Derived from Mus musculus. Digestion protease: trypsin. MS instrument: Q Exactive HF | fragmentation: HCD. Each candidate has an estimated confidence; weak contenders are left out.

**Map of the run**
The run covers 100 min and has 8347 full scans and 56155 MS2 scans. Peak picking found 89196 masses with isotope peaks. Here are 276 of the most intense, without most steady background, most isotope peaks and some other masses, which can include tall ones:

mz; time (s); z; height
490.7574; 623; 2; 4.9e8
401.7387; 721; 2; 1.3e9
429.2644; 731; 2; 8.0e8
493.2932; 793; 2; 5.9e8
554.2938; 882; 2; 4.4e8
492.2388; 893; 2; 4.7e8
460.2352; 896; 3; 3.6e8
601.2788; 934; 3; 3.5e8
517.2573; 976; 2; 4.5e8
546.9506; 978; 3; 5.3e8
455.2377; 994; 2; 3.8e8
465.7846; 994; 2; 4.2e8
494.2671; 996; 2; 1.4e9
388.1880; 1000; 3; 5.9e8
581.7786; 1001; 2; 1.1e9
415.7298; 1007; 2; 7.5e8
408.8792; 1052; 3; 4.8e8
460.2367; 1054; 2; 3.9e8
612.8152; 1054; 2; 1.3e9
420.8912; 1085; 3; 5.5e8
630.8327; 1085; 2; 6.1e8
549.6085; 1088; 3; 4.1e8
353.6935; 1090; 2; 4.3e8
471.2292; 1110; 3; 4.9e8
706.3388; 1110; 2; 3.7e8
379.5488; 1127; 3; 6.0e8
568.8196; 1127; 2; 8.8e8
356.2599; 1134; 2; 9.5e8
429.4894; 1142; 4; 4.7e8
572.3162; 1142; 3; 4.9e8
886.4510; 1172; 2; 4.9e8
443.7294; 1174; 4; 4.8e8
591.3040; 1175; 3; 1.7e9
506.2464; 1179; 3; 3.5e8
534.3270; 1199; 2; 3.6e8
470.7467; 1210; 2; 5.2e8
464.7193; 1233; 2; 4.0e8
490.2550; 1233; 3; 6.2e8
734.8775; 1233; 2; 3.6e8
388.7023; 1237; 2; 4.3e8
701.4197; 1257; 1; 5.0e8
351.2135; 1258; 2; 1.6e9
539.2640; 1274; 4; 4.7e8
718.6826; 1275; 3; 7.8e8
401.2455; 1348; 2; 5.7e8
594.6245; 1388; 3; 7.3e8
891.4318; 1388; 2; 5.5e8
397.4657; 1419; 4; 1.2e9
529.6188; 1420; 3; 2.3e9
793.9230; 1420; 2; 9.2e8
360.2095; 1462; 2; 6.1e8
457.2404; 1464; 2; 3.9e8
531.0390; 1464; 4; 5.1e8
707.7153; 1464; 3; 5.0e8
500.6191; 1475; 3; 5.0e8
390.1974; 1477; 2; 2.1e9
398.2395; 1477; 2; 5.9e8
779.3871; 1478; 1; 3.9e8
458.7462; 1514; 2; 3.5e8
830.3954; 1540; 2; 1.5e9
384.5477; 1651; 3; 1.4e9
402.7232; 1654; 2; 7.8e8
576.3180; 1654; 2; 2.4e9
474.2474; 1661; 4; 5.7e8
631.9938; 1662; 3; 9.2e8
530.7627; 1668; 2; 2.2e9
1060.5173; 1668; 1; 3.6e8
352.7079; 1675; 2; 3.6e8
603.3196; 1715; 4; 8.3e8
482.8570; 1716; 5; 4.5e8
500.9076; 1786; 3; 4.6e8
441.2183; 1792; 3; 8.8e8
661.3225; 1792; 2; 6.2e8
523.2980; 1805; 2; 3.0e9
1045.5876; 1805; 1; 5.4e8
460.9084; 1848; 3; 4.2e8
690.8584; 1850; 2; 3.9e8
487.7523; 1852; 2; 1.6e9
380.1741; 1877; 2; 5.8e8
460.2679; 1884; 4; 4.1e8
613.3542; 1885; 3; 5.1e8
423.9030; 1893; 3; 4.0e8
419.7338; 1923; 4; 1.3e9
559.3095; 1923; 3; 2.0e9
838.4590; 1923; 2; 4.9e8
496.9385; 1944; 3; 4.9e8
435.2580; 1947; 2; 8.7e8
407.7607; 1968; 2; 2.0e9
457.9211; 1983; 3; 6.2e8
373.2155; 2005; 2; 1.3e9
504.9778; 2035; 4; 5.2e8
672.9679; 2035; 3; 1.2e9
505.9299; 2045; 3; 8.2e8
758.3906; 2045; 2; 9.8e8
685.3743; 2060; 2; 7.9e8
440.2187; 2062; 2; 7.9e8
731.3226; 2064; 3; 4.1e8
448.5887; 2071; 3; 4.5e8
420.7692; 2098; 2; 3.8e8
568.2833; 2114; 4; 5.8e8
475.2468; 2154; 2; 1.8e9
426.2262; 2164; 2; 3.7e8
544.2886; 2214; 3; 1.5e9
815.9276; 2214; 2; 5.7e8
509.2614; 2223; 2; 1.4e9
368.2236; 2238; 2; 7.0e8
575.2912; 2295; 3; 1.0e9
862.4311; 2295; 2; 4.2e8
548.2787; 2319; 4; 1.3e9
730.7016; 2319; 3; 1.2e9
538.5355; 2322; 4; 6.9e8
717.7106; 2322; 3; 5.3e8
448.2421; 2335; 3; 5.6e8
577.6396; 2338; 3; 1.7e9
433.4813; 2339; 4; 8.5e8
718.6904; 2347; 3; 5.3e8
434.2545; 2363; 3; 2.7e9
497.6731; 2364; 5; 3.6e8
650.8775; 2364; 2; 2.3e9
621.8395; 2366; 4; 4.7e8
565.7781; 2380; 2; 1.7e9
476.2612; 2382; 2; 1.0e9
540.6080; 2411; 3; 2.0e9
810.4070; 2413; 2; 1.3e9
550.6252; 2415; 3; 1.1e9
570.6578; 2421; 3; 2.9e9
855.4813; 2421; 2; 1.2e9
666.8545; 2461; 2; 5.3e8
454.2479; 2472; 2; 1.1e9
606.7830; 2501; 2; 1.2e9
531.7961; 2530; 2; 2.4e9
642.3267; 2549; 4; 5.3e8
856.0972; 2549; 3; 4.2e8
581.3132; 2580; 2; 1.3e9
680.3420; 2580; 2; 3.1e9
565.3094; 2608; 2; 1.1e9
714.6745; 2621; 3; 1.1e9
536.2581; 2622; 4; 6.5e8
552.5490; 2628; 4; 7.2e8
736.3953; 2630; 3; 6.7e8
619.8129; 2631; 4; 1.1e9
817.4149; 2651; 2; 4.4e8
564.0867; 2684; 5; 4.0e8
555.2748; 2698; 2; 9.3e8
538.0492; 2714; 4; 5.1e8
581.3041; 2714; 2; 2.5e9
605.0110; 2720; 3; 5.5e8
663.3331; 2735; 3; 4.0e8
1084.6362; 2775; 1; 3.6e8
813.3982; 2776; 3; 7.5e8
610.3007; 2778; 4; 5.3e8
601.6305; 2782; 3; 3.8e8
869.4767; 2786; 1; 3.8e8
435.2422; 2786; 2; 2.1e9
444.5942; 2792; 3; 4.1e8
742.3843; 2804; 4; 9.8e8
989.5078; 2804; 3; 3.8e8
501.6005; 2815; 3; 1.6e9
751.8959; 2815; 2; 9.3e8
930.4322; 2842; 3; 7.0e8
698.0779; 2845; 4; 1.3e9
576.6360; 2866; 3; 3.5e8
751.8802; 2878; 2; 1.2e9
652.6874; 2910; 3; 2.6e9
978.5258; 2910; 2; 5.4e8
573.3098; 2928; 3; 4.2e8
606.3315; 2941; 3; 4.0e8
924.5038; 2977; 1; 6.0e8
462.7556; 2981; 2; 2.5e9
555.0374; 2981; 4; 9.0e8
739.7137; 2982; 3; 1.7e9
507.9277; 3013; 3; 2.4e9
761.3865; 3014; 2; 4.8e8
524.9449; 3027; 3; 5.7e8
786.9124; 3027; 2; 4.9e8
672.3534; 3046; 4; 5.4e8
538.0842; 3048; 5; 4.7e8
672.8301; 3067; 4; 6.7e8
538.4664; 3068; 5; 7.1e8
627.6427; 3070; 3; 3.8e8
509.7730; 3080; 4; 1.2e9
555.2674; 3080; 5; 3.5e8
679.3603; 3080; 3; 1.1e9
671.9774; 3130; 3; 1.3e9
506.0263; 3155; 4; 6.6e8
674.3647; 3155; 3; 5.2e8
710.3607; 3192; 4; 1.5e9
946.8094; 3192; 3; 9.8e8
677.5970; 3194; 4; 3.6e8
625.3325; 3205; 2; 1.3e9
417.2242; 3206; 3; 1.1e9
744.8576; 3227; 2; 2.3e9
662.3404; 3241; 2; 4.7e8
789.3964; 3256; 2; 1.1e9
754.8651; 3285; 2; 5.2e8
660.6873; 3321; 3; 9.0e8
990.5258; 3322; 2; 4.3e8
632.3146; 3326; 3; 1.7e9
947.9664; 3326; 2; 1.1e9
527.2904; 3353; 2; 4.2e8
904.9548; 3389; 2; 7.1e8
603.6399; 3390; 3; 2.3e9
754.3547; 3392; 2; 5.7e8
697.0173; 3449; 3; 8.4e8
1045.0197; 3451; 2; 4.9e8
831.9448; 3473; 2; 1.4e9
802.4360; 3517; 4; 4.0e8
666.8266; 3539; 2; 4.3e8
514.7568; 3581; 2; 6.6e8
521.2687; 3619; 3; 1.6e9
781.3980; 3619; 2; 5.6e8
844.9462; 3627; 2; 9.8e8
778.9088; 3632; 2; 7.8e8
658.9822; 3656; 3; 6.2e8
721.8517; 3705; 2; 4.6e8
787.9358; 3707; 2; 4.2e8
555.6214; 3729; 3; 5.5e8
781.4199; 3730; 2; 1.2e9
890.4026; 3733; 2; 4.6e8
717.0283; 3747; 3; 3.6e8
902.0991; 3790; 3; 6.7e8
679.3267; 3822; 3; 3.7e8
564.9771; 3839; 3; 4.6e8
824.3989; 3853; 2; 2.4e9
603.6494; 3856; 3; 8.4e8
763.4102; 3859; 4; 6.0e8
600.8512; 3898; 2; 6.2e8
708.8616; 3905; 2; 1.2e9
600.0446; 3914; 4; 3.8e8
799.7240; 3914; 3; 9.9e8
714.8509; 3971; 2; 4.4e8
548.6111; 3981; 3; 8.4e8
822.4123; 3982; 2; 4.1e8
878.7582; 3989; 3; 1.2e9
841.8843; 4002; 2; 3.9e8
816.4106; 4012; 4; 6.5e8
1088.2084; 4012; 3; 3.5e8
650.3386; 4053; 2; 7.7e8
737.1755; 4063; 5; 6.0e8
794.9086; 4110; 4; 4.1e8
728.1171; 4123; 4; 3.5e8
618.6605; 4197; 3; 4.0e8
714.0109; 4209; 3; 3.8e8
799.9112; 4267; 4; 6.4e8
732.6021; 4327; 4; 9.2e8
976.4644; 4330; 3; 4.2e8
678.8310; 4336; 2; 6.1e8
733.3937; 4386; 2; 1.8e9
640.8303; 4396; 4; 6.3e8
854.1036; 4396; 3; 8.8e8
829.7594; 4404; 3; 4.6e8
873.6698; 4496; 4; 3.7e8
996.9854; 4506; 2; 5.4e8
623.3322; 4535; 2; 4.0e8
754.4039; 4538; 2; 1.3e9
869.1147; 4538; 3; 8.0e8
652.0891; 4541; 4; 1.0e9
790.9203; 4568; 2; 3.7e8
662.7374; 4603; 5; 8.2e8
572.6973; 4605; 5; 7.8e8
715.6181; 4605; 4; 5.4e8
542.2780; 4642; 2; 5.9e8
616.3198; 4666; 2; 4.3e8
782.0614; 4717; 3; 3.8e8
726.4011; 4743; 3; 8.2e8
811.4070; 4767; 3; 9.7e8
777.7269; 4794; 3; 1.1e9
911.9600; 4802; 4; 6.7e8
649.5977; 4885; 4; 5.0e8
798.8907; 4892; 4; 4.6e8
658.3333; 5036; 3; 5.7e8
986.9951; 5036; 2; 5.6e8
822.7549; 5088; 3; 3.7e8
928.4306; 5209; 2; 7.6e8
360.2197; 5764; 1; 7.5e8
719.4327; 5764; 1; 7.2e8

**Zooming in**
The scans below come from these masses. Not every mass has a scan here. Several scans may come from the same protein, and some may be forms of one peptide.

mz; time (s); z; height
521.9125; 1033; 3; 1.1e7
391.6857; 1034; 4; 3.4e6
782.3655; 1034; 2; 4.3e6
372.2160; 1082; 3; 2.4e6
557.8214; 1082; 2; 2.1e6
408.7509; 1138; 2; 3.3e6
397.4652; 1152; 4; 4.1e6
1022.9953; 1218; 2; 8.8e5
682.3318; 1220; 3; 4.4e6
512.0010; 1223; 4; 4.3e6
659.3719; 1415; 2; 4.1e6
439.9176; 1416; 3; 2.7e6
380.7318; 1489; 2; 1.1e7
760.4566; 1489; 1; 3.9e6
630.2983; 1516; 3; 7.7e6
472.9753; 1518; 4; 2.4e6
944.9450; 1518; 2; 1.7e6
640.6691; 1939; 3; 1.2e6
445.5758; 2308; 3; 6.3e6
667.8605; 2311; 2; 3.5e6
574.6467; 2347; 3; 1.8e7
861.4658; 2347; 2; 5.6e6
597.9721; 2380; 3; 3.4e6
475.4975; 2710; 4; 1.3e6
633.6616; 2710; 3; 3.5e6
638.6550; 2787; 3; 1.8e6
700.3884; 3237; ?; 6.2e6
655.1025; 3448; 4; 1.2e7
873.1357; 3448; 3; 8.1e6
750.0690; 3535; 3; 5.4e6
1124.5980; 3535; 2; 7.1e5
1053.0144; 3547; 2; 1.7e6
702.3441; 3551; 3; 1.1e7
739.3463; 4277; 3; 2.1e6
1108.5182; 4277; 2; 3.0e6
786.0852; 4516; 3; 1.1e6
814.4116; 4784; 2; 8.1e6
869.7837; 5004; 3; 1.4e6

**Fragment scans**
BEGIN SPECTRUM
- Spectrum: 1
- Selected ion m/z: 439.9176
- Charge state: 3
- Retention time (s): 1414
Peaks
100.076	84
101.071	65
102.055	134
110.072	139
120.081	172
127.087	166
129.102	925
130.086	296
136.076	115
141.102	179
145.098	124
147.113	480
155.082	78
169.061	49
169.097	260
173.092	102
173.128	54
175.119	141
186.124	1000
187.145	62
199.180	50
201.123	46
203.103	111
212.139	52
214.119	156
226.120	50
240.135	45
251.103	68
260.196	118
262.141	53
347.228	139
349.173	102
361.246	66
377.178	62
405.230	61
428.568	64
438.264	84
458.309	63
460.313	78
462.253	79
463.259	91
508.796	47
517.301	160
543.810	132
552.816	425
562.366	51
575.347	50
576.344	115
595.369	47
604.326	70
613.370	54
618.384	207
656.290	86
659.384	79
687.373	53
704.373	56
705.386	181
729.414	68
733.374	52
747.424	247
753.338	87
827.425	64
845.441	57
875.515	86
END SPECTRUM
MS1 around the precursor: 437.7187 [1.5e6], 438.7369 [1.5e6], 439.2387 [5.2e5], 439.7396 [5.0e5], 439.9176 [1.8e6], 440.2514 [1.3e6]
Leading candidate: NVAGTKEGTLSIK (firm)
Assignments: 186.124 -> a2; 129.102 -> y1-H2O; 147.113 -> y1; 552.816 -> y11²⁺; 130.086 -> y1-NH3; 747.424 -> y7; 618.384 -> y6; 517.301 -> y10²⁺; 214.119 -> b2; 347.228 -> y3; 102.055 -> imm(E); 543.810 -> y11-H2O²⁺; 260.196 -> y2; 875.515 -> y8; 438.264 -> y8²⁺; 460.313 -> y4; 729.414 -> y7-H2O; 173.128 -> int(LS-CO); 201.123 -> int(LS)

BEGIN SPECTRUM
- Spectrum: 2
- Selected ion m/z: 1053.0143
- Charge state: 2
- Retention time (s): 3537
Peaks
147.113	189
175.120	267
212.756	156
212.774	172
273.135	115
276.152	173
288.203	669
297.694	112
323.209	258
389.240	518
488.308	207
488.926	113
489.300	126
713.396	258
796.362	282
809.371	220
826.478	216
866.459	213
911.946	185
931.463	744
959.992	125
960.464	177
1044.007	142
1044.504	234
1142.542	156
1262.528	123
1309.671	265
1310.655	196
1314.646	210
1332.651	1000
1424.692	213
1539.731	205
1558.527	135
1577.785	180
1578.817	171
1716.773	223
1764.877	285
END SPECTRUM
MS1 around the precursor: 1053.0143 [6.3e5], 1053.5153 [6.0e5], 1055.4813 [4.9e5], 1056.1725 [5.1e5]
Leading candidate: WGPPKDDGGSEITNYVLEK (firm)
Assignments: 931.463 -> y17²⁺; 389.240 -> y3; 1764.877 -> y16; 796.362 -> b7; 1309.671 -> y12; 323.209 -> int(PPK); 1044.504 -> precursor-NH3²⁺; 1716.773 -> b16; 809.371 -> b15²⁺; 1424.692 -> y13; 866.459 -> y7; 488.308 -> y4; 1539.731 -> y14; 147.113 -> y1; 276.152 -> y2; 1044.007 -> precursor-H2O²⁺; 959.992 -> y18²⁺

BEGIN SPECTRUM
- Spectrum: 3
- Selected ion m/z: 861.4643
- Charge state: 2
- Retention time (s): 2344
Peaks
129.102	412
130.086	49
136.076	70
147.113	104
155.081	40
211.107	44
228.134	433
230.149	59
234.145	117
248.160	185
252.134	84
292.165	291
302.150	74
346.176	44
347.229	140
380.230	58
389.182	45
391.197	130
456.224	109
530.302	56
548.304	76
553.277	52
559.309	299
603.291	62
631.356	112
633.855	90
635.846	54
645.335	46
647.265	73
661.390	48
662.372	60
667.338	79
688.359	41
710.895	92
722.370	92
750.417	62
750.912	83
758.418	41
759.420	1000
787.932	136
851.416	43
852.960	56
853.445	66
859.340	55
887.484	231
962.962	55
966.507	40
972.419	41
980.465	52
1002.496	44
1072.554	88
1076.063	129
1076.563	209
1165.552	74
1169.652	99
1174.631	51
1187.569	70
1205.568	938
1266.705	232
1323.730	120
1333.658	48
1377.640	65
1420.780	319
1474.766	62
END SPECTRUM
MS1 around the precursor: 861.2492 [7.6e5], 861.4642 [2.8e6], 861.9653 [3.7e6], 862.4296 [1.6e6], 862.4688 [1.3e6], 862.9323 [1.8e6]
Leading candidate: FGPPGPPGKPEISNVTK (firm)
Assignments: 759.420 -> y15²⁺; 129.102 -> y1-H2O; 1420.780 -> y14; 1266.705 -> y12; 887.484 -> y8; 248.160 -> y2; 347.229 -> y3; 787.932 -> y16²⁺; 1323.730 -> y13; 456.224 -> b5; 147.113 -> y1; 1169.652 -> y11; 710.895 -> y14²⁺; 633.855 -> y12²⁺; 252.134 -> int(GPP); 750.912 -> y15-NH3²⁺; 548.304 -> y5; 302.150 -> b3; 1474.766 -> b15; 750.417 -> y15-H2O²⁺; 662.372 -> y13²⁺; 230.149 -> y2-H2O; 380.230 -> int(PPGK); 852.960 -> precursor-NH3²⁺; 553.277 -> b6; 1174.631 -> b12; 130.086 -> y1-NH3; 661.390 -> y6; 688.359 -> b14²⁺; 155.081 -> int(GP)
Likely interfering peptide: LNYKPQEEYPDLSK, charge 2, m/z 862.43; its peaks: 228.134 -> b2; 234.145 -> y2; 391.197 -> b3; 559.309 -> y5; 722.370 -> y6; 851.416 -> y7; 1002.496 -> b8; 1165.552 -> b9; 1205.568 -> y10; 1333.658 -> y11; 1377.640 -> b11

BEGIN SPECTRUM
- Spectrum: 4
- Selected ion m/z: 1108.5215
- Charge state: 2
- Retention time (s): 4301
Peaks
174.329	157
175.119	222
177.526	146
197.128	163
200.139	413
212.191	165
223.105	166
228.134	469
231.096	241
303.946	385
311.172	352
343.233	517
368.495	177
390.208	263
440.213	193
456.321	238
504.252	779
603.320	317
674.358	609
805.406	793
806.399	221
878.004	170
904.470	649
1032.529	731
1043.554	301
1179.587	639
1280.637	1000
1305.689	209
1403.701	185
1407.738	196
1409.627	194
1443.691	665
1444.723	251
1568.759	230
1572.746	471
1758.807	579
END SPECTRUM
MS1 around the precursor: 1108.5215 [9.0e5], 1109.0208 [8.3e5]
Leading candidate: NLTEGEEYTFQVMAVNSAGR (firm)
Assignments: 1280.637 -> y12; 805.406 -> y8; 504.252 -> y5; 1032.529 -> y10; 1443.691 -> y13; 904.470 -> y9; 1179.587 -> y11; 674.358 -> y7; 1758.807 -> y16; 1572.746 -> y14; 228.134 -> b2; 200.139 -> a2; 311.172 -> b3-H2O; 603.320 -> y6; 390.208 -> y4; 231.096 -> int(TE); 175.119 -> y1; 440.213 -> b4-H2O

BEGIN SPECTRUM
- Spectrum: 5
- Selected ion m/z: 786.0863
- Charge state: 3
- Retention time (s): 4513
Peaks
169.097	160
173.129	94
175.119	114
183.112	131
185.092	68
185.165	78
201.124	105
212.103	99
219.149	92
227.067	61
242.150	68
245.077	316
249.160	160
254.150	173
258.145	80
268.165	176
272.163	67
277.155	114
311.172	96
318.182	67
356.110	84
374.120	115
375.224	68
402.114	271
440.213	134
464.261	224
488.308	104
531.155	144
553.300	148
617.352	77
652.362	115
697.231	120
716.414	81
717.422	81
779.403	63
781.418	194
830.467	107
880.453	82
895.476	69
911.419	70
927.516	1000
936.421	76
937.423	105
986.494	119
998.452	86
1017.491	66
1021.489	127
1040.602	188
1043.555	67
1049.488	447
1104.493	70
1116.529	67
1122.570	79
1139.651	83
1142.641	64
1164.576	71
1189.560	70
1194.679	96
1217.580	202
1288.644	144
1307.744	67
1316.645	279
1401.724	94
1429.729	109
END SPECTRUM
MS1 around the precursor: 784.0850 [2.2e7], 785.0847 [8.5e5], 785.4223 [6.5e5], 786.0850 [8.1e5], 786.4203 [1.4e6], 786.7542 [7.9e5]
Leading candidate: ISAINDAGVGEPAVIPNVEIVEK and a sodium ion in place of a proton (+21.982 Da), position not fixed by the fragments (good)
Assignments: 927.516 -> y8; 1049.488 -> b11; 1316.645 -> b14; 464.261 -> y8²⁺; 1217.580 -> b13; 1040.602 -> y9; 268.165 -> int(PAV); 254.150 -> b3-H2O; 169.097 -> int(PA); 553.300 -> int(PNVEI); 1288.644 -> a14; 440.213 -> int(PNVE); 183.112 -> b2-H2O; 1021.489 -> a11; 986.494 -> y19²⁺; 652.362 -> int(PNVEIV); 1429.729 -> b15; 830.467 -> y7; 201.124 -> b2; 488.308 -> y4; 212.103 -> int(PN); 311.172 -> int(PNV); 173.129 -> a2; 880.453 -> b10-H2O; 716.414 -> y6; 258.145 -> y2-H2O; 617.352 -> y5; 375.224 -> y3; 1307.744 -> y12; 272.163 -> b3

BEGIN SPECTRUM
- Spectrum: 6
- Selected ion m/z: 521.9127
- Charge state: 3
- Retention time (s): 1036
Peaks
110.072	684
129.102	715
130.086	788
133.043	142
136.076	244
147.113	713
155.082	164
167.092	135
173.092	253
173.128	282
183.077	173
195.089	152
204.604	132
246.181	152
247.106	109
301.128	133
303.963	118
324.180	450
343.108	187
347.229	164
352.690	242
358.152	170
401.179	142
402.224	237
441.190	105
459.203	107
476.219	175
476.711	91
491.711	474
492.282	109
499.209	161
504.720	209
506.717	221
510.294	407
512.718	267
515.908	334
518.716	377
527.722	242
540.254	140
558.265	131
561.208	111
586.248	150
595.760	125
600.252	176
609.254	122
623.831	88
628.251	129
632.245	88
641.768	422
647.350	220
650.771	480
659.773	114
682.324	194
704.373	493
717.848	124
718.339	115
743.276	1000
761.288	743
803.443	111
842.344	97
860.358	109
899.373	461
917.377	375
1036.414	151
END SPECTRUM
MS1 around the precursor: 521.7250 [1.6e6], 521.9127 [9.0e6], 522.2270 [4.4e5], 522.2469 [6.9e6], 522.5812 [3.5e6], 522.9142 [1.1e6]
Leading candidate: EAC[Carbamidomethyl]REDVGHYTVK (firm)
Assignments: 743.276 -> b6-H2O; 130.086 -> y1-NH3; 761.288 -> b6; 129.102 -> y1-H2O; 147.113 -> y1; 110.072 -> imm(H); 704.373 -> y6; 650.771 -> b11-H2O²⁺; 899.373 -> b8-H2O; 324.180 -> y5²⁺; 510.294 -> y4; 518.716 -> b9-H2O²⁺; 917.377 -> b8; 515.908 -> precursor-H2O³⁺; 173.092 -> a2; 136.076 -> imm(Y); 352.690 -> y6²⁺; 527.722 -> b9²⁺; 402.224 -> y7²⁺; 647.350 -> y5; 682.324 -> y11²⁺; 343.108 -> b3-H2O; 600.252 -> b10-H2O²⁺; 183.077 -> b2-H2O; 358.152 -> int(GHY); 347.229 -> y3; 499.209 -> b4-H2O; 195.089 -> int(GH); 246.181 -> y2; 133.043 -> imm(C(cam)); 401.179 -> int(RED); 167.092 -> int(GH-CO); 301.128 -> int(HY); 628.251 -> b5-H2O; 717.848 -> y12²⁺; 609.254 -> b10²⁺; 659.773 -> b11²⁺; 803.443 -> y7; 561.208 -> int(C[Carbamidomethyl]RED); 492.282 -> y4-H2O; 860.358 -> b7; 842.344 -> b7-H2O

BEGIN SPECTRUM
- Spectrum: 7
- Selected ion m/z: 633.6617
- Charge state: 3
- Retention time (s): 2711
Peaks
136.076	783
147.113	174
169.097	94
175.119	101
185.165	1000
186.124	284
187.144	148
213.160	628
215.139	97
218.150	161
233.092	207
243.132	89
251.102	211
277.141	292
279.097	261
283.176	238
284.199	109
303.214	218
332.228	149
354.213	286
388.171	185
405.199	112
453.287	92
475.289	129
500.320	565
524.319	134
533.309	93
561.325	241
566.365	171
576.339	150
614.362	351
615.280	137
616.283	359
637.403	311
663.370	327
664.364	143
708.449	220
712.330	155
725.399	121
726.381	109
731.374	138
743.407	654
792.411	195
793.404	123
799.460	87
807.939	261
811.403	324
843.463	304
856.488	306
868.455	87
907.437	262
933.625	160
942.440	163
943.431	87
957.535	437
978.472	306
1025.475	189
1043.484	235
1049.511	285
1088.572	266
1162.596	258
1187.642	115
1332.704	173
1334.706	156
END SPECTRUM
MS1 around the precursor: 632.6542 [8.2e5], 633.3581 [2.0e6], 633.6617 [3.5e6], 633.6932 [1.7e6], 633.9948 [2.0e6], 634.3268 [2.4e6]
Leading candidate: YDTGKFVMTIENPAGKK (firm)
Assignments: 136.076 -> imm(Y); 743.407 -> y7; 500.320 -> y5; 957.535 -> y9; 614.362 -> y6; 811.403 -> b7; 856.488 -> y8; 354.213 -> int(PAGK); 1088.572 -> y10; 279.097 -> b2; 1043.484 -> b9; 251.102 -> a2; 1025.475 -> b9-H2O; 147.113 -> y1; 942.440 -> b8; 1334.706 -> y12; 712.330 -> b6; 332.228 -> y3; 725.399 -> y7-H2O; 1187.642 -> y11; 726.381 -> y7-NH3; 868.455 -> y16²⁺

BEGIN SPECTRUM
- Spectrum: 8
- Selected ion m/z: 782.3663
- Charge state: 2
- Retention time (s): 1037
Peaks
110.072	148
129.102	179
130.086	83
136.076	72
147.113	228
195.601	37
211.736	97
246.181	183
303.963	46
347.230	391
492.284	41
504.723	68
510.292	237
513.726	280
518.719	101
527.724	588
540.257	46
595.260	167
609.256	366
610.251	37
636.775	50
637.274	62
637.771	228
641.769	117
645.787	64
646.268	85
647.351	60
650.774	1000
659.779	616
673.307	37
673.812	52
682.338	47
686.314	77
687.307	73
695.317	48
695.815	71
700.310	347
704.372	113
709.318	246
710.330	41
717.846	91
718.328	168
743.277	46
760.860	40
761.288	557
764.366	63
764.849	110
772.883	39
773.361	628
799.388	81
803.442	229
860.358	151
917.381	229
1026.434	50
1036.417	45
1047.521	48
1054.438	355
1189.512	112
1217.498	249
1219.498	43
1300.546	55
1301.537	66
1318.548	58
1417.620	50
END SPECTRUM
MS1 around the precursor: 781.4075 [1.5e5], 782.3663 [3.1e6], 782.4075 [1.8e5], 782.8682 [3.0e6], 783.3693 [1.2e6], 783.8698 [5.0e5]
Same neutral mass as scan 6, at another charge and at about the same time. Recurring here: that scan's y1, y2, y3, y4, y5, y6, y7 and y12²⁺.
Leading candidate: EAC[Carbamidomethyl]REDVGHYTVK (firm)
Assignments: 650.774 -> b11-H2O²⁺; 773.361 -> precursor-H2O²⁺; 659.779 -> b11²⁺; 527.724 -> b9²⁺; 761.288 -> b6; 347.230 -> y3; 609.256 -> b10²⁺; 1054.438 -> b9; 700.310 -> b12-H2O²⁺; 1217.498 -> b10; 709.318 -> b12²⁺; 510.292 -> y4; 803.442 -> y7; 917.381 -> b8; 147.113 -> y1; 246.181 -> y2; 129.102 -> y1-H2O; 860.358 -> b7; 110.072 -> imm(H); 704.372 -> y6; 1189.512 -> a10; 518.719 -> b9-H2O²⁺; 717.846 -> y12²⁺; 646.268 -> b5; 130.086 -> y1-NH3; 136.076 -> imm(Y); 1301.537 -> b11-NH3; 647.351 -> y5; 1318.548 -> b11; 1300.546 -> b11-H2O; 673.812 -> y11-NH3²⁺; 1417.620 -> b12; 1047.521 -> y9; 743.277 -> b6-H2O; 1036.417 -> b9-H2O; 492.284 -> y4-H2O

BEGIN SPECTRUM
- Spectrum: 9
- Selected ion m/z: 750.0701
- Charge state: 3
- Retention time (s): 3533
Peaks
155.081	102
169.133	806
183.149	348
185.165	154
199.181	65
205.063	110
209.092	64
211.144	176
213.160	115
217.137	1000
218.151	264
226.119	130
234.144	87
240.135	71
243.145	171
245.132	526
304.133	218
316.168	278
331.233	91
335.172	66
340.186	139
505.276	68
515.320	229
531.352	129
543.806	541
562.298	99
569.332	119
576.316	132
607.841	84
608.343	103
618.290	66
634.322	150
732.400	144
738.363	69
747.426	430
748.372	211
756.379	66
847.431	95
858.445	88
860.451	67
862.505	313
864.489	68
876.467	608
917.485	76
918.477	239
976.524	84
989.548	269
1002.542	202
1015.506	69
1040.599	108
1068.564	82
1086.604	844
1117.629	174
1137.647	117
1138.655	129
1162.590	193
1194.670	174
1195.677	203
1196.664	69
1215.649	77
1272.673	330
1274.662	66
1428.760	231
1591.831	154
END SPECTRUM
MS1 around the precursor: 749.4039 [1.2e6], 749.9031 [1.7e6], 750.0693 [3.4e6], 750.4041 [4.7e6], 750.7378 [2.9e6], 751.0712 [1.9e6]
Leading candidate: IMAVNKYGVGEPLESESLIAK (firm)
Assignments: 217.137 -> a2; 1086.604 -> y10; 876.467 -> y8; 543.806 -> y10²⁺; 245.132 -> b2; 747.426 -> y7; 183.149 -> int(PL-CO); 1272.673 -> y12; 316.168 -> b3; 989.548 -> y9; 218.151 -> y2; 1428.760 -> y14; 1002.542 -> y19²⁺; 1162.590 -> b11; 211.144 -> int(PL); 243.145 -> int(NK); 1591.831 -> y15; 340.186 -> int(EPL); 531.352 -> y5; 331.233 -> y3; 858.445 -> y8-H2O; 976.524 -> b9; 1215.649 -> y11; 917.485 -> y17²⁺; 505.276 -> int(VNKY); 860.451 -> y16²⁺
Likely interfering peptide: M[Oxidation]GVGPPLDSIPTVAK, charge 2, m/z 749.40; its peaks: 205.063 -> b2; 304.133 -> b3; 515.320 -> y5; 1040.599 -> y10; 1137.647 -> y11; 1194.670 -> y12

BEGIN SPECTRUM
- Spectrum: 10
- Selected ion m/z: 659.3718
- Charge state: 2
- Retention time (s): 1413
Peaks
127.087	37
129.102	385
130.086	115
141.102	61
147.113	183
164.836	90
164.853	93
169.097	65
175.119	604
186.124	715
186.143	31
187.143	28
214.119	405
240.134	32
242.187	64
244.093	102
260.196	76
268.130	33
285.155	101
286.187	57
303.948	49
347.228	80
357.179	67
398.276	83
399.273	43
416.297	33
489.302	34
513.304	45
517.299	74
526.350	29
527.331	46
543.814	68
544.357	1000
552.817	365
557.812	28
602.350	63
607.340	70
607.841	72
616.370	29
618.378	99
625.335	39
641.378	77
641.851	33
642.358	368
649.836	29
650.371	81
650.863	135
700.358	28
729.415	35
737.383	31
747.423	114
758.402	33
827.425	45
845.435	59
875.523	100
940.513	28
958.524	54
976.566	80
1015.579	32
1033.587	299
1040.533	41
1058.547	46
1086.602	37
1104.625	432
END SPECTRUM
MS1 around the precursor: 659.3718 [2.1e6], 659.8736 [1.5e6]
The same neutral mass as scan 1, at another charge and at about the same time. The peaks in common include scan 1's y1, y2, y3, y6, y7, y8, y10²⁺ and y11²⁺.
Leading candidate: NVAGTKEGTLSIK (firm)
Assignments: 186.124 -> a2; 1104.625 -> y11; 214.119 -> b2; 129.102 -> y1-H2O; 552.817 -> y11²⁺; 1033.587 -> y10; 147.113 -> y1; 650.863 -> precursor-NH3²⁺; 130.086 -> y1-NH3; 747.423 -> y7; 285.155 -> b3; 875.523 -> y8; 618.378 -> y6; 650.371 -> precursor-H2O²⁺; 347.228 -> y3; 976.566 -> y9; 260.196 -> y2; 517.299 -> y10²⁺; 543.814 -> y11-H2O²⁺; 242.187 -> y2-H2O; 602.350 -> y12²⁺; 1058.547 -> b11; 1040.533 -> b11-H2O; 729.415 -> y7-H2O; 268.130 -> b3-NH3; 1015.579 -> y10-H2O; 700.358 -> b7

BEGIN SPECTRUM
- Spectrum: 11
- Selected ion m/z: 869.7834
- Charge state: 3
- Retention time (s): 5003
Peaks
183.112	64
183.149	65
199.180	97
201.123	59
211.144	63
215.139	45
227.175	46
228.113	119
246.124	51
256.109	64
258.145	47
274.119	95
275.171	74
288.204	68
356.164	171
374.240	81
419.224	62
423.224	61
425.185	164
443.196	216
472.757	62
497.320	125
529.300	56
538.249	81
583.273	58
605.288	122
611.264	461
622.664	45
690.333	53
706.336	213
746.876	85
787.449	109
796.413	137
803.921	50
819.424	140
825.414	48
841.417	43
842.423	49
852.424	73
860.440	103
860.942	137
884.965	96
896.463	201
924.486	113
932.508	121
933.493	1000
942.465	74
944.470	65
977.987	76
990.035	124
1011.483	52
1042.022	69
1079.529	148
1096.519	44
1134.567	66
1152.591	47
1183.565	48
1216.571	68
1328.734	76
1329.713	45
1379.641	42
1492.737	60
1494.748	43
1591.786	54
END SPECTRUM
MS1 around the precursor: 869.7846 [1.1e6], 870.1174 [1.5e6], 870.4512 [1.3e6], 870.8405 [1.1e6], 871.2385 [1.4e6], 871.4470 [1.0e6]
Leading candidate: C[Pyro-carbamidomethyl]VLSWLPPLDDGGAKIDHYIVQK (tentative)
Assignments: 933.493 -> y17²⁺; 611.264 -> b5-H2O; 443.196 -> b4; 356.164 -> b3; 425.185 -> b4-H2O; 990.035 -> y18²⁺; 924.486 -> y17-H2O²⁺; 787.449 -> y6; 884.965 -> y16²⁺; 274.119 -> int(SW); 538.249 -> int(PPLDD); 374.240 -> y3; 1328.734 -> y12; 275.171 -> y2; 183.149 -> int(LP-CO); 256.109 -> int(SW-H2O); 183.112 -> int(LS-H2O); 211.144 -> int(LP); 423.224 -> int(PPLD); 201.123 -> int(LS); 246.124 -> int(SW-CO); 258.145 -> y2-NH3

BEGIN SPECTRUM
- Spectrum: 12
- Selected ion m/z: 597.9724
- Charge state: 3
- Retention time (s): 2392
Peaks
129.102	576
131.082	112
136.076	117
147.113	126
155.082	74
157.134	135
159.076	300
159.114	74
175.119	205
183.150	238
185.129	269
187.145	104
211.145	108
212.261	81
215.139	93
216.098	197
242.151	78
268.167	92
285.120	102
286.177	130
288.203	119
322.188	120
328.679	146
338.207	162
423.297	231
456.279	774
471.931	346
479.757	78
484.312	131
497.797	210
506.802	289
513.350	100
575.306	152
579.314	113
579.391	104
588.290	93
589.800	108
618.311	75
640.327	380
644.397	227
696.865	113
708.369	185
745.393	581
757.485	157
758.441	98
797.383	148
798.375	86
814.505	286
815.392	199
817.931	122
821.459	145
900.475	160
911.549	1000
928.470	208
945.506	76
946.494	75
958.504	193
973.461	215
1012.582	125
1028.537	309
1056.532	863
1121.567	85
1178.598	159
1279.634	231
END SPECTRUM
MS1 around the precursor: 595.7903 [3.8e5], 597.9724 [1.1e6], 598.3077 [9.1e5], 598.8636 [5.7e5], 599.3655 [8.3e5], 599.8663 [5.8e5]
Leading candidate: TGGSPITGYHIEFKER (firm)
Assignments: 745.393 -> y12²⁺; 640.327 -> y10²⁺; 159.076 -> b2; 1279.634 -> y10; 175.119 -> y1; 216.098 -> b3; 958.504 -> y7; 708.369 -> y5; 1178.598 -> y9; 821.459 -> y6; 136.076 -> imm(Y); 696.865 -> y11²⁺; 579.314 -> y4; 131.082 -> a2; 589.800 -> y9²⁺; 285.120 -> b4-H2O; 1121.567 -> y8; 479.757 -> y7²⁺

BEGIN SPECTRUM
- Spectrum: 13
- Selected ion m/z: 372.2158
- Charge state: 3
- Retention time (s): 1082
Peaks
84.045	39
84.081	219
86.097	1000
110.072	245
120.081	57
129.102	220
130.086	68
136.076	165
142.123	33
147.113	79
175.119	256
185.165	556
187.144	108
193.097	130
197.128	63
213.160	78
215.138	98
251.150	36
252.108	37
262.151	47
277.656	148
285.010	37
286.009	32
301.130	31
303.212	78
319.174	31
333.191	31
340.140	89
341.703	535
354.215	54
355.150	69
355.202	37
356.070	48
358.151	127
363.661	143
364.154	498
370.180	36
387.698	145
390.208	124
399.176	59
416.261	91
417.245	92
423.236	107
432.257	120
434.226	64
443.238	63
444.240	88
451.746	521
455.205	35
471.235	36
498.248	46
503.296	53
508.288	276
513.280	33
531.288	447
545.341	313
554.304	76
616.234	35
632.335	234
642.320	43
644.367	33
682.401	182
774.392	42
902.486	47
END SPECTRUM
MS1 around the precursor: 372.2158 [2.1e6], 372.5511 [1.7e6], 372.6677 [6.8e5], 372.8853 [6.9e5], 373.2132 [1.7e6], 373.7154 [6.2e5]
Leading candidate: VIGYHLERK (firm)
Assignments: 86.097 -> imm(L/I); 185.165 -> a2; 341.703 -> y5²⁺; 451.746 -> y7²⁺; 545.341 -> y4; 508.288 -> y8²⁺; 110.072 -> imm(H); 129.102 -> y1-H2O; 84.081 -> imm(K-NH3); 682.401 -> y5; 136.076 -> imm(Y); 358.151 -> int(GYH); 432.257 -> y3; 423.236 -> y6²⁺; 147.113 -> y1; 303.212 -> y2; 213.160 -> b2; 130.086 -> y1-NH3; 902.486 -> y7; 84.045 -> imm(E-H2O); 251.150 -> int(HL); 471.235 -> int(IGYH); 301.130 -> int(YH); 333.191 -> b6-H2O²⁺

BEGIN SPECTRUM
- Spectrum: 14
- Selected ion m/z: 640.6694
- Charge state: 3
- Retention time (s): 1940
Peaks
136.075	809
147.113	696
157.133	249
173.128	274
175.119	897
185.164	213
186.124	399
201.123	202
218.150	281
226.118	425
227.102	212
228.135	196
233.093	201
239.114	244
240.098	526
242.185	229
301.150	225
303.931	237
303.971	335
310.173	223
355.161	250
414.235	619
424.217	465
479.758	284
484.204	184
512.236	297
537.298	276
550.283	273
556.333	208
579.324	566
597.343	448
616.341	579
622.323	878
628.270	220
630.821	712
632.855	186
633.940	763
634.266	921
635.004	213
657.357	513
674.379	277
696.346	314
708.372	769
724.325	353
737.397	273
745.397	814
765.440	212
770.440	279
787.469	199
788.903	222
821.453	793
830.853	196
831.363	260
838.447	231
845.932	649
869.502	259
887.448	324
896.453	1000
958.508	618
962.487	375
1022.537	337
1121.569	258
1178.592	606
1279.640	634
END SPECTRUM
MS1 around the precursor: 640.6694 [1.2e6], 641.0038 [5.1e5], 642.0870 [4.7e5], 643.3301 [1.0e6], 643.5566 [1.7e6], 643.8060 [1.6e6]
Compared with scan 12, this peptide measures about 128.09 Da heavier. The peaks in common include scan 12's y5, y6, y7, y7²⁺, y8, y9, y10 and y12²⁺.
Leading candidate: KTGGSPITGYHIEFKER (firm)
Assignments: 896.453 -> y16²⁺; 175.119 -> y1; 745.397 -> y12²⁺; 136.075 -> imm(Y); 821.453 -> y6; 708.372 -> y5; 845.932 -> y15²⁺; 1279.640 -> y10; 958.508 -> y7; 1178.592 -> y9; 579.324 -> y4; 962.487 -> b10; 887.448 -> y16-H2O²⁺; 479.758 -> y7²⁺; 550.283 -> b11²⁺; 1121.569 -> y8; 788.903 -> y13²⁺; 635.004 -> precursor-NH3³⁺

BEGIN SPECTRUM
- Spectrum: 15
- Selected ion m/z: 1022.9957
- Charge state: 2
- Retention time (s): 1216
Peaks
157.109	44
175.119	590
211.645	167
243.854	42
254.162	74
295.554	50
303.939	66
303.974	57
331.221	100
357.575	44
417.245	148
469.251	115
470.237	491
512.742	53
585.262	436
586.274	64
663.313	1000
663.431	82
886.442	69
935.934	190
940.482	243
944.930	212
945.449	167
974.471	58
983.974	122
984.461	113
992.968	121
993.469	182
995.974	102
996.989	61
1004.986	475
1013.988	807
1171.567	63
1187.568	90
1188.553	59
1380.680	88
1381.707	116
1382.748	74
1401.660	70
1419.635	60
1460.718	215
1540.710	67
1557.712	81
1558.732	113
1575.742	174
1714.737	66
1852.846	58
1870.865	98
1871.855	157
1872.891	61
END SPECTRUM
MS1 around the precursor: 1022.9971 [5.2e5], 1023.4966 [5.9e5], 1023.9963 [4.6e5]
Leading candidate: RPTDDGGSEITGYHVERR (good)
Assignments: 1013.988 -> precursor-H2O²⁺; 175.119 -> y1; 470.237 -> b4; 585.262 -> b5; 1460.718 -> y13; 944.930 -> y17²⁺; 935.934 -> b17²⁺; 1575.742 -> y14; 1871.855 -> y17-NH3; 1558.732 -> y14-NH3; 331.221 -> y2; 1870.865 -> b17; 1557.712 -> y14-H2O; 254.162 -> b2; 1714.737 -> b16; 1852.846 -> b17-H2O; 157.109 -> y1-H2O

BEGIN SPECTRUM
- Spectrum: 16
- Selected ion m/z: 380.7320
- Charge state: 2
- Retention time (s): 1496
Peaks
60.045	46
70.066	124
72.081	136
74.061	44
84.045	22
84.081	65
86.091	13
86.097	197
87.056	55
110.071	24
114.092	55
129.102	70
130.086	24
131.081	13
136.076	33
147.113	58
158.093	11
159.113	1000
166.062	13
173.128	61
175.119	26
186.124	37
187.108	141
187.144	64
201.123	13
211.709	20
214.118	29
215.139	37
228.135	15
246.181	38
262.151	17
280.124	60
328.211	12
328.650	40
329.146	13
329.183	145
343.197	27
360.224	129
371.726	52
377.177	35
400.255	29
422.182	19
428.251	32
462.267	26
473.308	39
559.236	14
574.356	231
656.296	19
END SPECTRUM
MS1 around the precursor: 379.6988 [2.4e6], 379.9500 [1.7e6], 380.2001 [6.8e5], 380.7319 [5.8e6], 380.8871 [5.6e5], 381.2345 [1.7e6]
Leading candidate: SVTINVK (firm)
Assignments: 159.113 -> a2; 574.356 -> y5; 86.097 -> imm(L/I); 329.183 -> int(TIN); 187.108 -> b2; 72.081 -> imm(V); 360.224 -> y3; 129.102 -> y1-H2O; 84.081 -> imm(K-NH3); 187.144 -> int(TI-CO); 173.128 -> int(VT-CO); 147.113 -> y1; 87.056 -> imm(N); 371.726 -> precursor-H2O²⁺; 60.045 -> a1; 74.061 -> imm(T); 473.308 -> y4; 246.181 -> y2; 186.124 -> int(NV-CO); 215.139 -> int(TI); 428.251 -> int(VTIN); 214.118 -> int(NV); 343.197 -> y3-NH3; 130.086 -> y1-NH3; 228.135 -> int(IN); 201.123 -> int(VT); 328.211 -> y6-H2O²⁺

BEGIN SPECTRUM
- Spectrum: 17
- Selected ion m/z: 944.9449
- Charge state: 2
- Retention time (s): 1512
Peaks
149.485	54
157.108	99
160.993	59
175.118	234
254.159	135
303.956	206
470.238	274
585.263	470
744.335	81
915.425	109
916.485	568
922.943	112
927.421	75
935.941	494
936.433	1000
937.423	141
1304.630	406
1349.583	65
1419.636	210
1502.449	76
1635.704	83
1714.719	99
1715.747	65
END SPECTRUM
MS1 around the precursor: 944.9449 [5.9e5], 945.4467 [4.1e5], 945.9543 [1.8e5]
Relative to scan 15, this peptide measures about 156.10 Da lighter. The peaks in common include that scan's b2, b4, b5 and y1. Shifted by that mass: scan 15's y13 to 1304.630 (y12 here), y14 to 1419.636 (y13 here).
Leading candidate: RPTDDGGSEITGYHVER (good)
Assignments: 936.433 -> precursor-NH3²⁺; 935.941 -> precursor-H2O²⁺; 585.263 -> b5; 1304.630 -> y12; 470.238 -> b4; 175.118 -> y1; 1419.636 -> y13; 254.159 -> b2; 157.108 -> y1-H2O; 1635.704 -> y15; 1715.747 -> y16-NH3; 1349.583 -> b13

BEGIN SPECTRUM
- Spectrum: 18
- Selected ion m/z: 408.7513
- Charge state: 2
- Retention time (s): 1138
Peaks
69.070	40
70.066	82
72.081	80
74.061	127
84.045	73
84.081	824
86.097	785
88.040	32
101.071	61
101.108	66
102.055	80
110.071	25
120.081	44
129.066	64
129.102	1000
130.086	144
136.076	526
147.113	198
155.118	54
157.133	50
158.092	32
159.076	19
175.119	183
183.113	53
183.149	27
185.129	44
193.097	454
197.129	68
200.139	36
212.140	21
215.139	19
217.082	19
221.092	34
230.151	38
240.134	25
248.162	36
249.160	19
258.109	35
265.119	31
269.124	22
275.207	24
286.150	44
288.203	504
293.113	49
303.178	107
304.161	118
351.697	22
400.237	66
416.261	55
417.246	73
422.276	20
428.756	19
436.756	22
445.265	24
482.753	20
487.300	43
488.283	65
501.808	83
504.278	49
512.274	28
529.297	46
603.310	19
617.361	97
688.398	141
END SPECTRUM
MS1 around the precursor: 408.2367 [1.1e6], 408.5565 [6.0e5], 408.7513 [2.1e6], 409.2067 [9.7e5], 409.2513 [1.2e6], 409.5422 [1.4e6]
Leading candidate: KALTDLR (firm)
Assignments: 84.081 -> imm(K-NH3); 86.097 -> imm(L/I); 288.203 -> y2; 175.119 -> y1; 688.398 -> y6; 74.061 -> imm(T); 617.361 -> y5; 400.237 -> precursor-NH3²⁺; 101.108 -> a1; 183.113 -> b2-NH3; 504.278 -> y4; 529.297 -> b5; 200.139 -> b2; 88.040 -> imm(D); 158.092 -> y1-NH3; 512.274 -> b5-NH3

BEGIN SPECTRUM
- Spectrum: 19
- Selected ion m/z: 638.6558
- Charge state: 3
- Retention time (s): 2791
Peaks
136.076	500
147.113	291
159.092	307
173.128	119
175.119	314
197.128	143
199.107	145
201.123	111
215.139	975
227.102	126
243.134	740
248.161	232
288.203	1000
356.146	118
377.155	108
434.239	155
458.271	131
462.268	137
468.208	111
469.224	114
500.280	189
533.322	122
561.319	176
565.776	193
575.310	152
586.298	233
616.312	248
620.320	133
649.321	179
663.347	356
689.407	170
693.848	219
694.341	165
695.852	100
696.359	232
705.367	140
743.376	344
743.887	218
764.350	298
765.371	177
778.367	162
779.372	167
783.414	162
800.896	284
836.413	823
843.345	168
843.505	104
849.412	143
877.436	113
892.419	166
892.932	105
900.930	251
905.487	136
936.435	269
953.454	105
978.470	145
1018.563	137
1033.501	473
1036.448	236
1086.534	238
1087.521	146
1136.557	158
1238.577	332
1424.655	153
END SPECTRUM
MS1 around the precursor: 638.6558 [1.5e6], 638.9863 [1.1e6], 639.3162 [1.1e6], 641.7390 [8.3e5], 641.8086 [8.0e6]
Leading candidate: LEADVSGRPPPTMEWTK (firm)
Assignments: 215.139 -> a2; 836.413 -> y15²⁺; 243.134 -> b2; 743.376 -> y13²⁺; 159.092 -> imm(W); 147.113 -> y1; 800.896 -> y14²⁺; 900.930 -> y16²⁺; 1086.534 -> y9; 248.161 -> y2; 693.848 -> y12²⁺; 892.419 -> y7; 434.239 -> y3
Likely interfering peptide: KGADIMYTGTLDC[Carbamidomethyl]WRK, charge 3, m/z 638.98; its peaks: 616.312 -> b6; 649.321 -> y4; 764.350 -> y5; 779.372 -> b7; 877.436 -> y6; 1136.557 -> y9

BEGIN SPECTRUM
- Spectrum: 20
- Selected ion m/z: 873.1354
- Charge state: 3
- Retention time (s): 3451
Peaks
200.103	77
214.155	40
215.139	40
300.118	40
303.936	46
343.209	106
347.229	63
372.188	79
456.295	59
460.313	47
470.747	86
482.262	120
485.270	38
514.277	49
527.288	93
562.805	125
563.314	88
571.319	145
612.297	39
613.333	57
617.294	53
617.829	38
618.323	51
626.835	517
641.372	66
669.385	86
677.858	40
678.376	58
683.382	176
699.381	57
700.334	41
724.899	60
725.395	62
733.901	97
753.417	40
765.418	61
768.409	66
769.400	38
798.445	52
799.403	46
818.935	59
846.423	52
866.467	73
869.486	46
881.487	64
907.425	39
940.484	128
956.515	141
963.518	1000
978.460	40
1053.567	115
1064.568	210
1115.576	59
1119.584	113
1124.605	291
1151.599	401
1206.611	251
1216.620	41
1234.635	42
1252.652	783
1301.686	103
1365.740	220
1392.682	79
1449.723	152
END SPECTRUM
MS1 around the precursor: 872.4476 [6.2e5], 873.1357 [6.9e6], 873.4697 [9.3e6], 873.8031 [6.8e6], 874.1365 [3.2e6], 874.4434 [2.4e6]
Leading candidate: AGKDIRPSDIAQITSTPTSSMLTVK (firm)
Assignments: 963.518 -> y9; 1252.652 -> b12; 626.835 -> b12²⁺; 1151.599 -> y11; 1124.605 -> b11; 1365.740 -> b13; 1064.568 -> y10; 683.382 -> b13²⁺; 940.484 -> b9; 562.805 -> b11²⁺; 482.262 -> y9²⁺; 1053.567 -> b10; 733.901 -> b14²⁺; 527.288 -> b10²⁺; 470.747 -> b9²⁺; 372.188 -> b4; 200.103 -> int(AQ); 866.467 -> y8; 641.372 -> b6; 768.409 -> b15-H2O²⁺; 347.229 -> y3; 725.395 -> b14-NH3²⁺; 765.418 -> y7; 724.899 -> b14-H2O²⁺; 818.935 -> b16-H2O²⁺; 617.294 -> int(PTSSML); 618.323 -> b12-NH3²⁺; 460.313 -> y4; 215.139 -> int(IT); 300.118 -> int(PSD); 612.297 -> int(PSDIAQ); 485.270 -> b5; 617.829 -> b12-H2O²⁺

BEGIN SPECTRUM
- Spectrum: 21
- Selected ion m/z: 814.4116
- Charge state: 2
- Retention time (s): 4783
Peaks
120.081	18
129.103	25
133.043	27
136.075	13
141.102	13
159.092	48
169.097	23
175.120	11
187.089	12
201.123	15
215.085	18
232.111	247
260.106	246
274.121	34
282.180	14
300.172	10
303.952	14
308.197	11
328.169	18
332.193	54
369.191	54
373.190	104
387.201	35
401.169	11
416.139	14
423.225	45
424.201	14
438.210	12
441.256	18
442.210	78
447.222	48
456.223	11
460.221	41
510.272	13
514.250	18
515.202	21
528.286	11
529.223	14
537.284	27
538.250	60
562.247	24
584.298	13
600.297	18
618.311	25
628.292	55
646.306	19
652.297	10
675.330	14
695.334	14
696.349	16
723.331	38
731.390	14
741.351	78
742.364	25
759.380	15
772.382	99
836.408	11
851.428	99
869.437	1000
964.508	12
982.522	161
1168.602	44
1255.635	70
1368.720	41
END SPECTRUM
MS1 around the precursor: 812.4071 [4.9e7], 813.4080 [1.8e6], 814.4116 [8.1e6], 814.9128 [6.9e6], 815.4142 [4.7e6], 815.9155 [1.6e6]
Leading candidate: C[Carbamidomethyl]VLSWLPPLDDGGAK (firm)
Assignments: 869.437 -> y9; 232.111 -> a2; 260.106 -> b2; 982.522 -> y10; 373.190 -> b3; 772.382 -> y8; 851.428 -> y9-H2O; 442.210 -> b4-H2O; 1255.635 -> y12; 538.250 -> int(PPLDD); 628.292 -> b5-H2O; 369.191 -> int(LSW-H2O); 332.193 -> y4; 159.092 -> imm(W); 447.222 -> y5; 423.225 -> int(PPLD); 1168.602 -> y11; 1368.720 -> y13; 460.221 -> b4; 387.201 -> int(LSW); 274.121 -> int(SW); 133.043 -> a1; 129.103 -> y1-H2O; 618.311 -> a5; 562.247 -> y6; 646.306 -> b5; 759.380 -> b6; 201.123 -> y2-NH3; 731.390 -> a6; 675.330 -> y7; 964.508 -> y10-H2O; 401.169 -> int(LDDG); 308.197 -> int(LPP); 300.172 -> int(WL)

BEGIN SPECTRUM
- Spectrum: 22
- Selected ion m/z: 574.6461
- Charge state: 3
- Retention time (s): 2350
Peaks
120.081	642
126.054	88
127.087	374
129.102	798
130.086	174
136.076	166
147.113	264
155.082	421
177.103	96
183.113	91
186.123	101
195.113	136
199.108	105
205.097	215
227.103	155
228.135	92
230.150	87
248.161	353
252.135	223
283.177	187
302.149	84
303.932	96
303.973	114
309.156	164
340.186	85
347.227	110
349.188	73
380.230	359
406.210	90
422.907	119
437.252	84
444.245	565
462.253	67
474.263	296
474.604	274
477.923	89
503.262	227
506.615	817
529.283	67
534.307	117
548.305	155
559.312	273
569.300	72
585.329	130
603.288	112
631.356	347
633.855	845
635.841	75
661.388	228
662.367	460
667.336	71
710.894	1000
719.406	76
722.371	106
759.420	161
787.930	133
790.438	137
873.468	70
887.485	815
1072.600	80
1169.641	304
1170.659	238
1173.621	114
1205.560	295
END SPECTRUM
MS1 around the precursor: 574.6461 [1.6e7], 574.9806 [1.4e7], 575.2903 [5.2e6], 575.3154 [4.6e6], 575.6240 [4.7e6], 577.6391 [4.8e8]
The same neutral mass as scan 3, at another charge and at about the same time. Shared peaks include that scan's y5, y6, y8, y12²⁺, y13²⁺, y14²⁺, y15²⁺ and y16²⁺.
Leading candidate: FGPPGPPGKPEISNVTK (firm)
Assignments: 710.894 -> y14²⁺; 633.855 -> y12²⁺; 506.615 -> y15³⁺; 887.485 -> y8; 129.102 -> y1-H2O; 120.081 -> imm(F); 444.245 -> y8²⁺; 662.367 -> y13²⁺; 155.082 -> int(GP); 127.087 -> int(GP-CO); 380.230 -> int(PPGK); 248.161 -> y2; 474.263 -> y14³⁺; 147.113 -> y1; 661.388 -> y6; 503.262 -> int(PPGPPG); 252.135 -> int(GPP); 205.097 -> b2; 283.177 -> int(PGK); 130.086 -> y1-NH3; 309.156 -> int(GPPG); 759.420 -> y15²⁺; 227.103 -> int(PE); 548.305 -> y5; 790.438 -> y7; 195.113 -> int(PP); 787.930 -> y16²⁺; 585.329 -> y11²⁺; 534.307 -> int(PGPPGK); 347.227 -> y3; 199.108 -> int(PE-CO); 186.123 -> int(GK); 177.103 -> a2; 406.210 -> int(PGPPG); 230.150 -> y2-H2O; 340.186 -> int(PEI); 302.149 -> b3; 1072.600 -> y10; 349.188 -> int(PPGP)

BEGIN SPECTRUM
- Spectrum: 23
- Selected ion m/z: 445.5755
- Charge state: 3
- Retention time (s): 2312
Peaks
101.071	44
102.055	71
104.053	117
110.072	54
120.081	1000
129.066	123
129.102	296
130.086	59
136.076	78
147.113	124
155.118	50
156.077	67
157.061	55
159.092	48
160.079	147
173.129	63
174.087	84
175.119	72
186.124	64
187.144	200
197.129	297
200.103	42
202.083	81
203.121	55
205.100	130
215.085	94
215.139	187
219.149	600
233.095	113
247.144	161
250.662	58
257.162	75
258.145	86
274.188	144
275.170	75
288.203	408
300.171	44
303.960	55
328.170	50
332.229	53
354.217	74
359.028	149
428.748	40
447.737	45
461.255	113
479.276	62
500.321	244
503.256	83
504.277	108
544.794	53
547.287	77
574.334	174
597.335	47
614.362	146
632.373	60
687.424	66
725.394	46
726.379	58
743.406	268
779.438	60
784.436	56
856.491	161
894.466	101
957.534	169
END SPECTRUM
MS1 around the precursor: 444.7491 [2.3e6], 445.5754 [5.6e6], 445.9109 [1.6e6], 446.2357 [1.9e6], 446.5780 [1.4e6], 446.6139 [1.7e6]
Compared with scan 7, the neutral mass is about 564.26 Da lighter. Recurring here: scan 7's y1, y3, y5, y6, y7, y8 and y9. Shifted by that mass: that scan's b7 to 247.144 (b2 here).
Leading candidate: FVMTIENPAGKK (firm)
Assignments: 120.081 -> imm(F); 219.149 -> a2; 197.129 -> int(TI-H2O); 129.102 -> y1-H2O; 743.406 -> y7; 500.321 -> y5; 187.144 -> int(TI-CO); 215.139 -> int(TI); 957.534 -> y9; 856.491 -> y8; 247.144 -> b2; 614.362 -> y6; 205.100 -> int(MT-CO); 147.113 -> y1; 129.066 -> int(AG); 104.053 -> imm(M); 233.095 -> int(MT); 215.085 -> int(MT-H2O); 257.162 -> int(AGK); 354.217 -> int(PAGK); 102.055 -> imm(E); 186.124 -> int(GK); 479.276 -> y9²⁺; 130.086 -> y1-NH3; 726.379 -> y7-NH3; 250.662 -> y5²⁺; 332.229 -> y3; 544.794 -> y10²⁺; 597.335 -> y6-NH3; 725.394 -> y7-H2O; 101.071 -> int(AG-CO); 428.748 -> y8²⁺
Likely interfering peptide: EIAQDFKTDLR, charge 3, m/z 445.90; its peaks: 175.119 -> y1; 288.203 -> y2; 504.277 -> y4; 632.373 -> y5; 779.438 -> y6; 894.466 -> y7

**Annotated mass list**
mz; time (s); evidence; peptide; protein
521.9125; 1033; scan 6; EAC[Carbamidomethyl]REDVGHYTVK; Ttn
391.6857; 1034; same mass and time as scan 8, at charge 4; EAC[Carbamidomethyl]REDVGHYTVK; Ttn
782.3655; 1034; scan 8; EAC[Carbamidomethyl]REDVGHYTVK; Ttn
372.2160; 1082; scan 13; VIGYHLERK; Ttn
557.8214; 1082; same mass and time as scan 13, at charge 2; VIGYHLERK; Ttn
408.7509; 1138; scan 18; KALTDLR; Ttn
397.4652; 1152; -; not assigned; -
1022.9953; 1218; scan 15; RPTDDGGSEITGYHVERR; Ttn
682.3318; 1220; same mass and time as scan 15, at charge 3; RPTDDGGSEITGYHVERR; Ttn
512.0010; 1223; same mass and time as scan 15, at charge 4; RPTDDGGSEITGYHVERR; Ttn
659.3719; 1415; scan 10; NVAGTKEGTLSIK; Ttn
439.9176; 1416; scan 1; NVAGTKEGTLSIK; Ttn
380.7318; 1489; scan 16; SVTINVK; Ttn
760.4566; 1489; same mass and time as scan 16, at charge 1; SVTINVK; Ttn
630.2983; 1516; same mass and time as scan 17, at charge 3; RPTDDGGSEITGYHVER; Ttn
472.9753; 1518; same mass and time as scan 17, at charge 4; RPTDDGGSEITGYHVER; Ttn
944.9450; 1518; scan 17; RPTDDGGSEITGYHVER; Ttn
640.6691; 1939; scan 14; KTGGSPITGYHIEFKER; Ttn
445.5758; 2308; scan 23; FVMTIENPAGKK; Ttn
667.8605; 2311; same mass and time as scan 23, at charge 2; FVMTIENPAGKK; Ttn
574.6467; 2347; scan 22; FGPPGPPGKPEISNVTK; Ttn
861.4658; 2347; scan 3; FGPPGPPGKPEISNVTK; Ttn
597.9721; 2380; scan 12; TGGSPITGYHIEFKER; Ttn
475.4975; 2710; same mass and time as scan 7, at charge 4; YDTGKFVMTIENPAGKK; Ttn
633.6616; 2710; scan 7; YDTGKFVMTIENPAGKK; Ttn
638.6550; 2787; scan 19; LEADVSGRPPPTMEWTK; Ttn
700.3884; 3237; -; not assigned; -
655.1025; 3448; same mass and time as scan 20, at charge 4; AGKDIRPSDIAQITSTPTSSMLTVK; Ttn
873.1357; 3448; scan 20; AGKDIRPSDIAQITSTPTSSMLTVK; Ttn
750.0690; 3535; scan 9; IMAVNKYGVGEPLESESLIAK; Ttn
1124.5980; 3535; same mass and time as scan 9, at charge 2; IMAVNKYGVGEPLESESLIAK; Ttn
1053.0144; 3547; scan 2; WGPPKDDGGSEITNYVLEK; Ttn
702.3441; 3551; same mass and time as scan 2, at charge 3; WGPPKDDGGSEITNYVLEK; Ttn
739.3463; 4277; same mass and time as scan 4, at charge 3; NLTEGEEYTFQVMAVNSAGR; Ttn
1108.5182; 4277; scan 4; NLTEGEEYTFQVMAVNSAGR; Ttn
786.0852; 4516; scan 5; ISAINDAGVGEPAVIPNVEIVEK and a sodium ion in place of a proton (+21.982 Da), position not fixed by the fragments; Ttn
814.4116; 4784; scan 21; C[Carbamidomethyl]VLSWLPPLDDGGAK; Ttn
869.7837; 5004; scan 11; C[Pyro-carbamidomethyl]VLSWLPPLDDGGAKIDHYIVQK (only a guess); Ttn, if the peptide is right

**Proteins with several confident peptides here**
- Scans 1, 2, 3, 4, 5, 6, 7, 8, 9, 10, 12, 13, 14, 15, 16, 17, 18, 19, 20, 21, 22 and 23: 19 peptides of Titin (Ttn, A2ASS6). These scans cover residues 21848-21860, 21886-21904, 21990-22006, 22205-22229, 22358-22374, 22383-22400, 22537-22559, 22629-22645, 22815-22834, 23270-23286, 23361-23375, 23496-23502, 23998-24010, 24161-24169, 24415-24421 and 24500-24520 of its 35213 residues. Scan 11 may belong here too.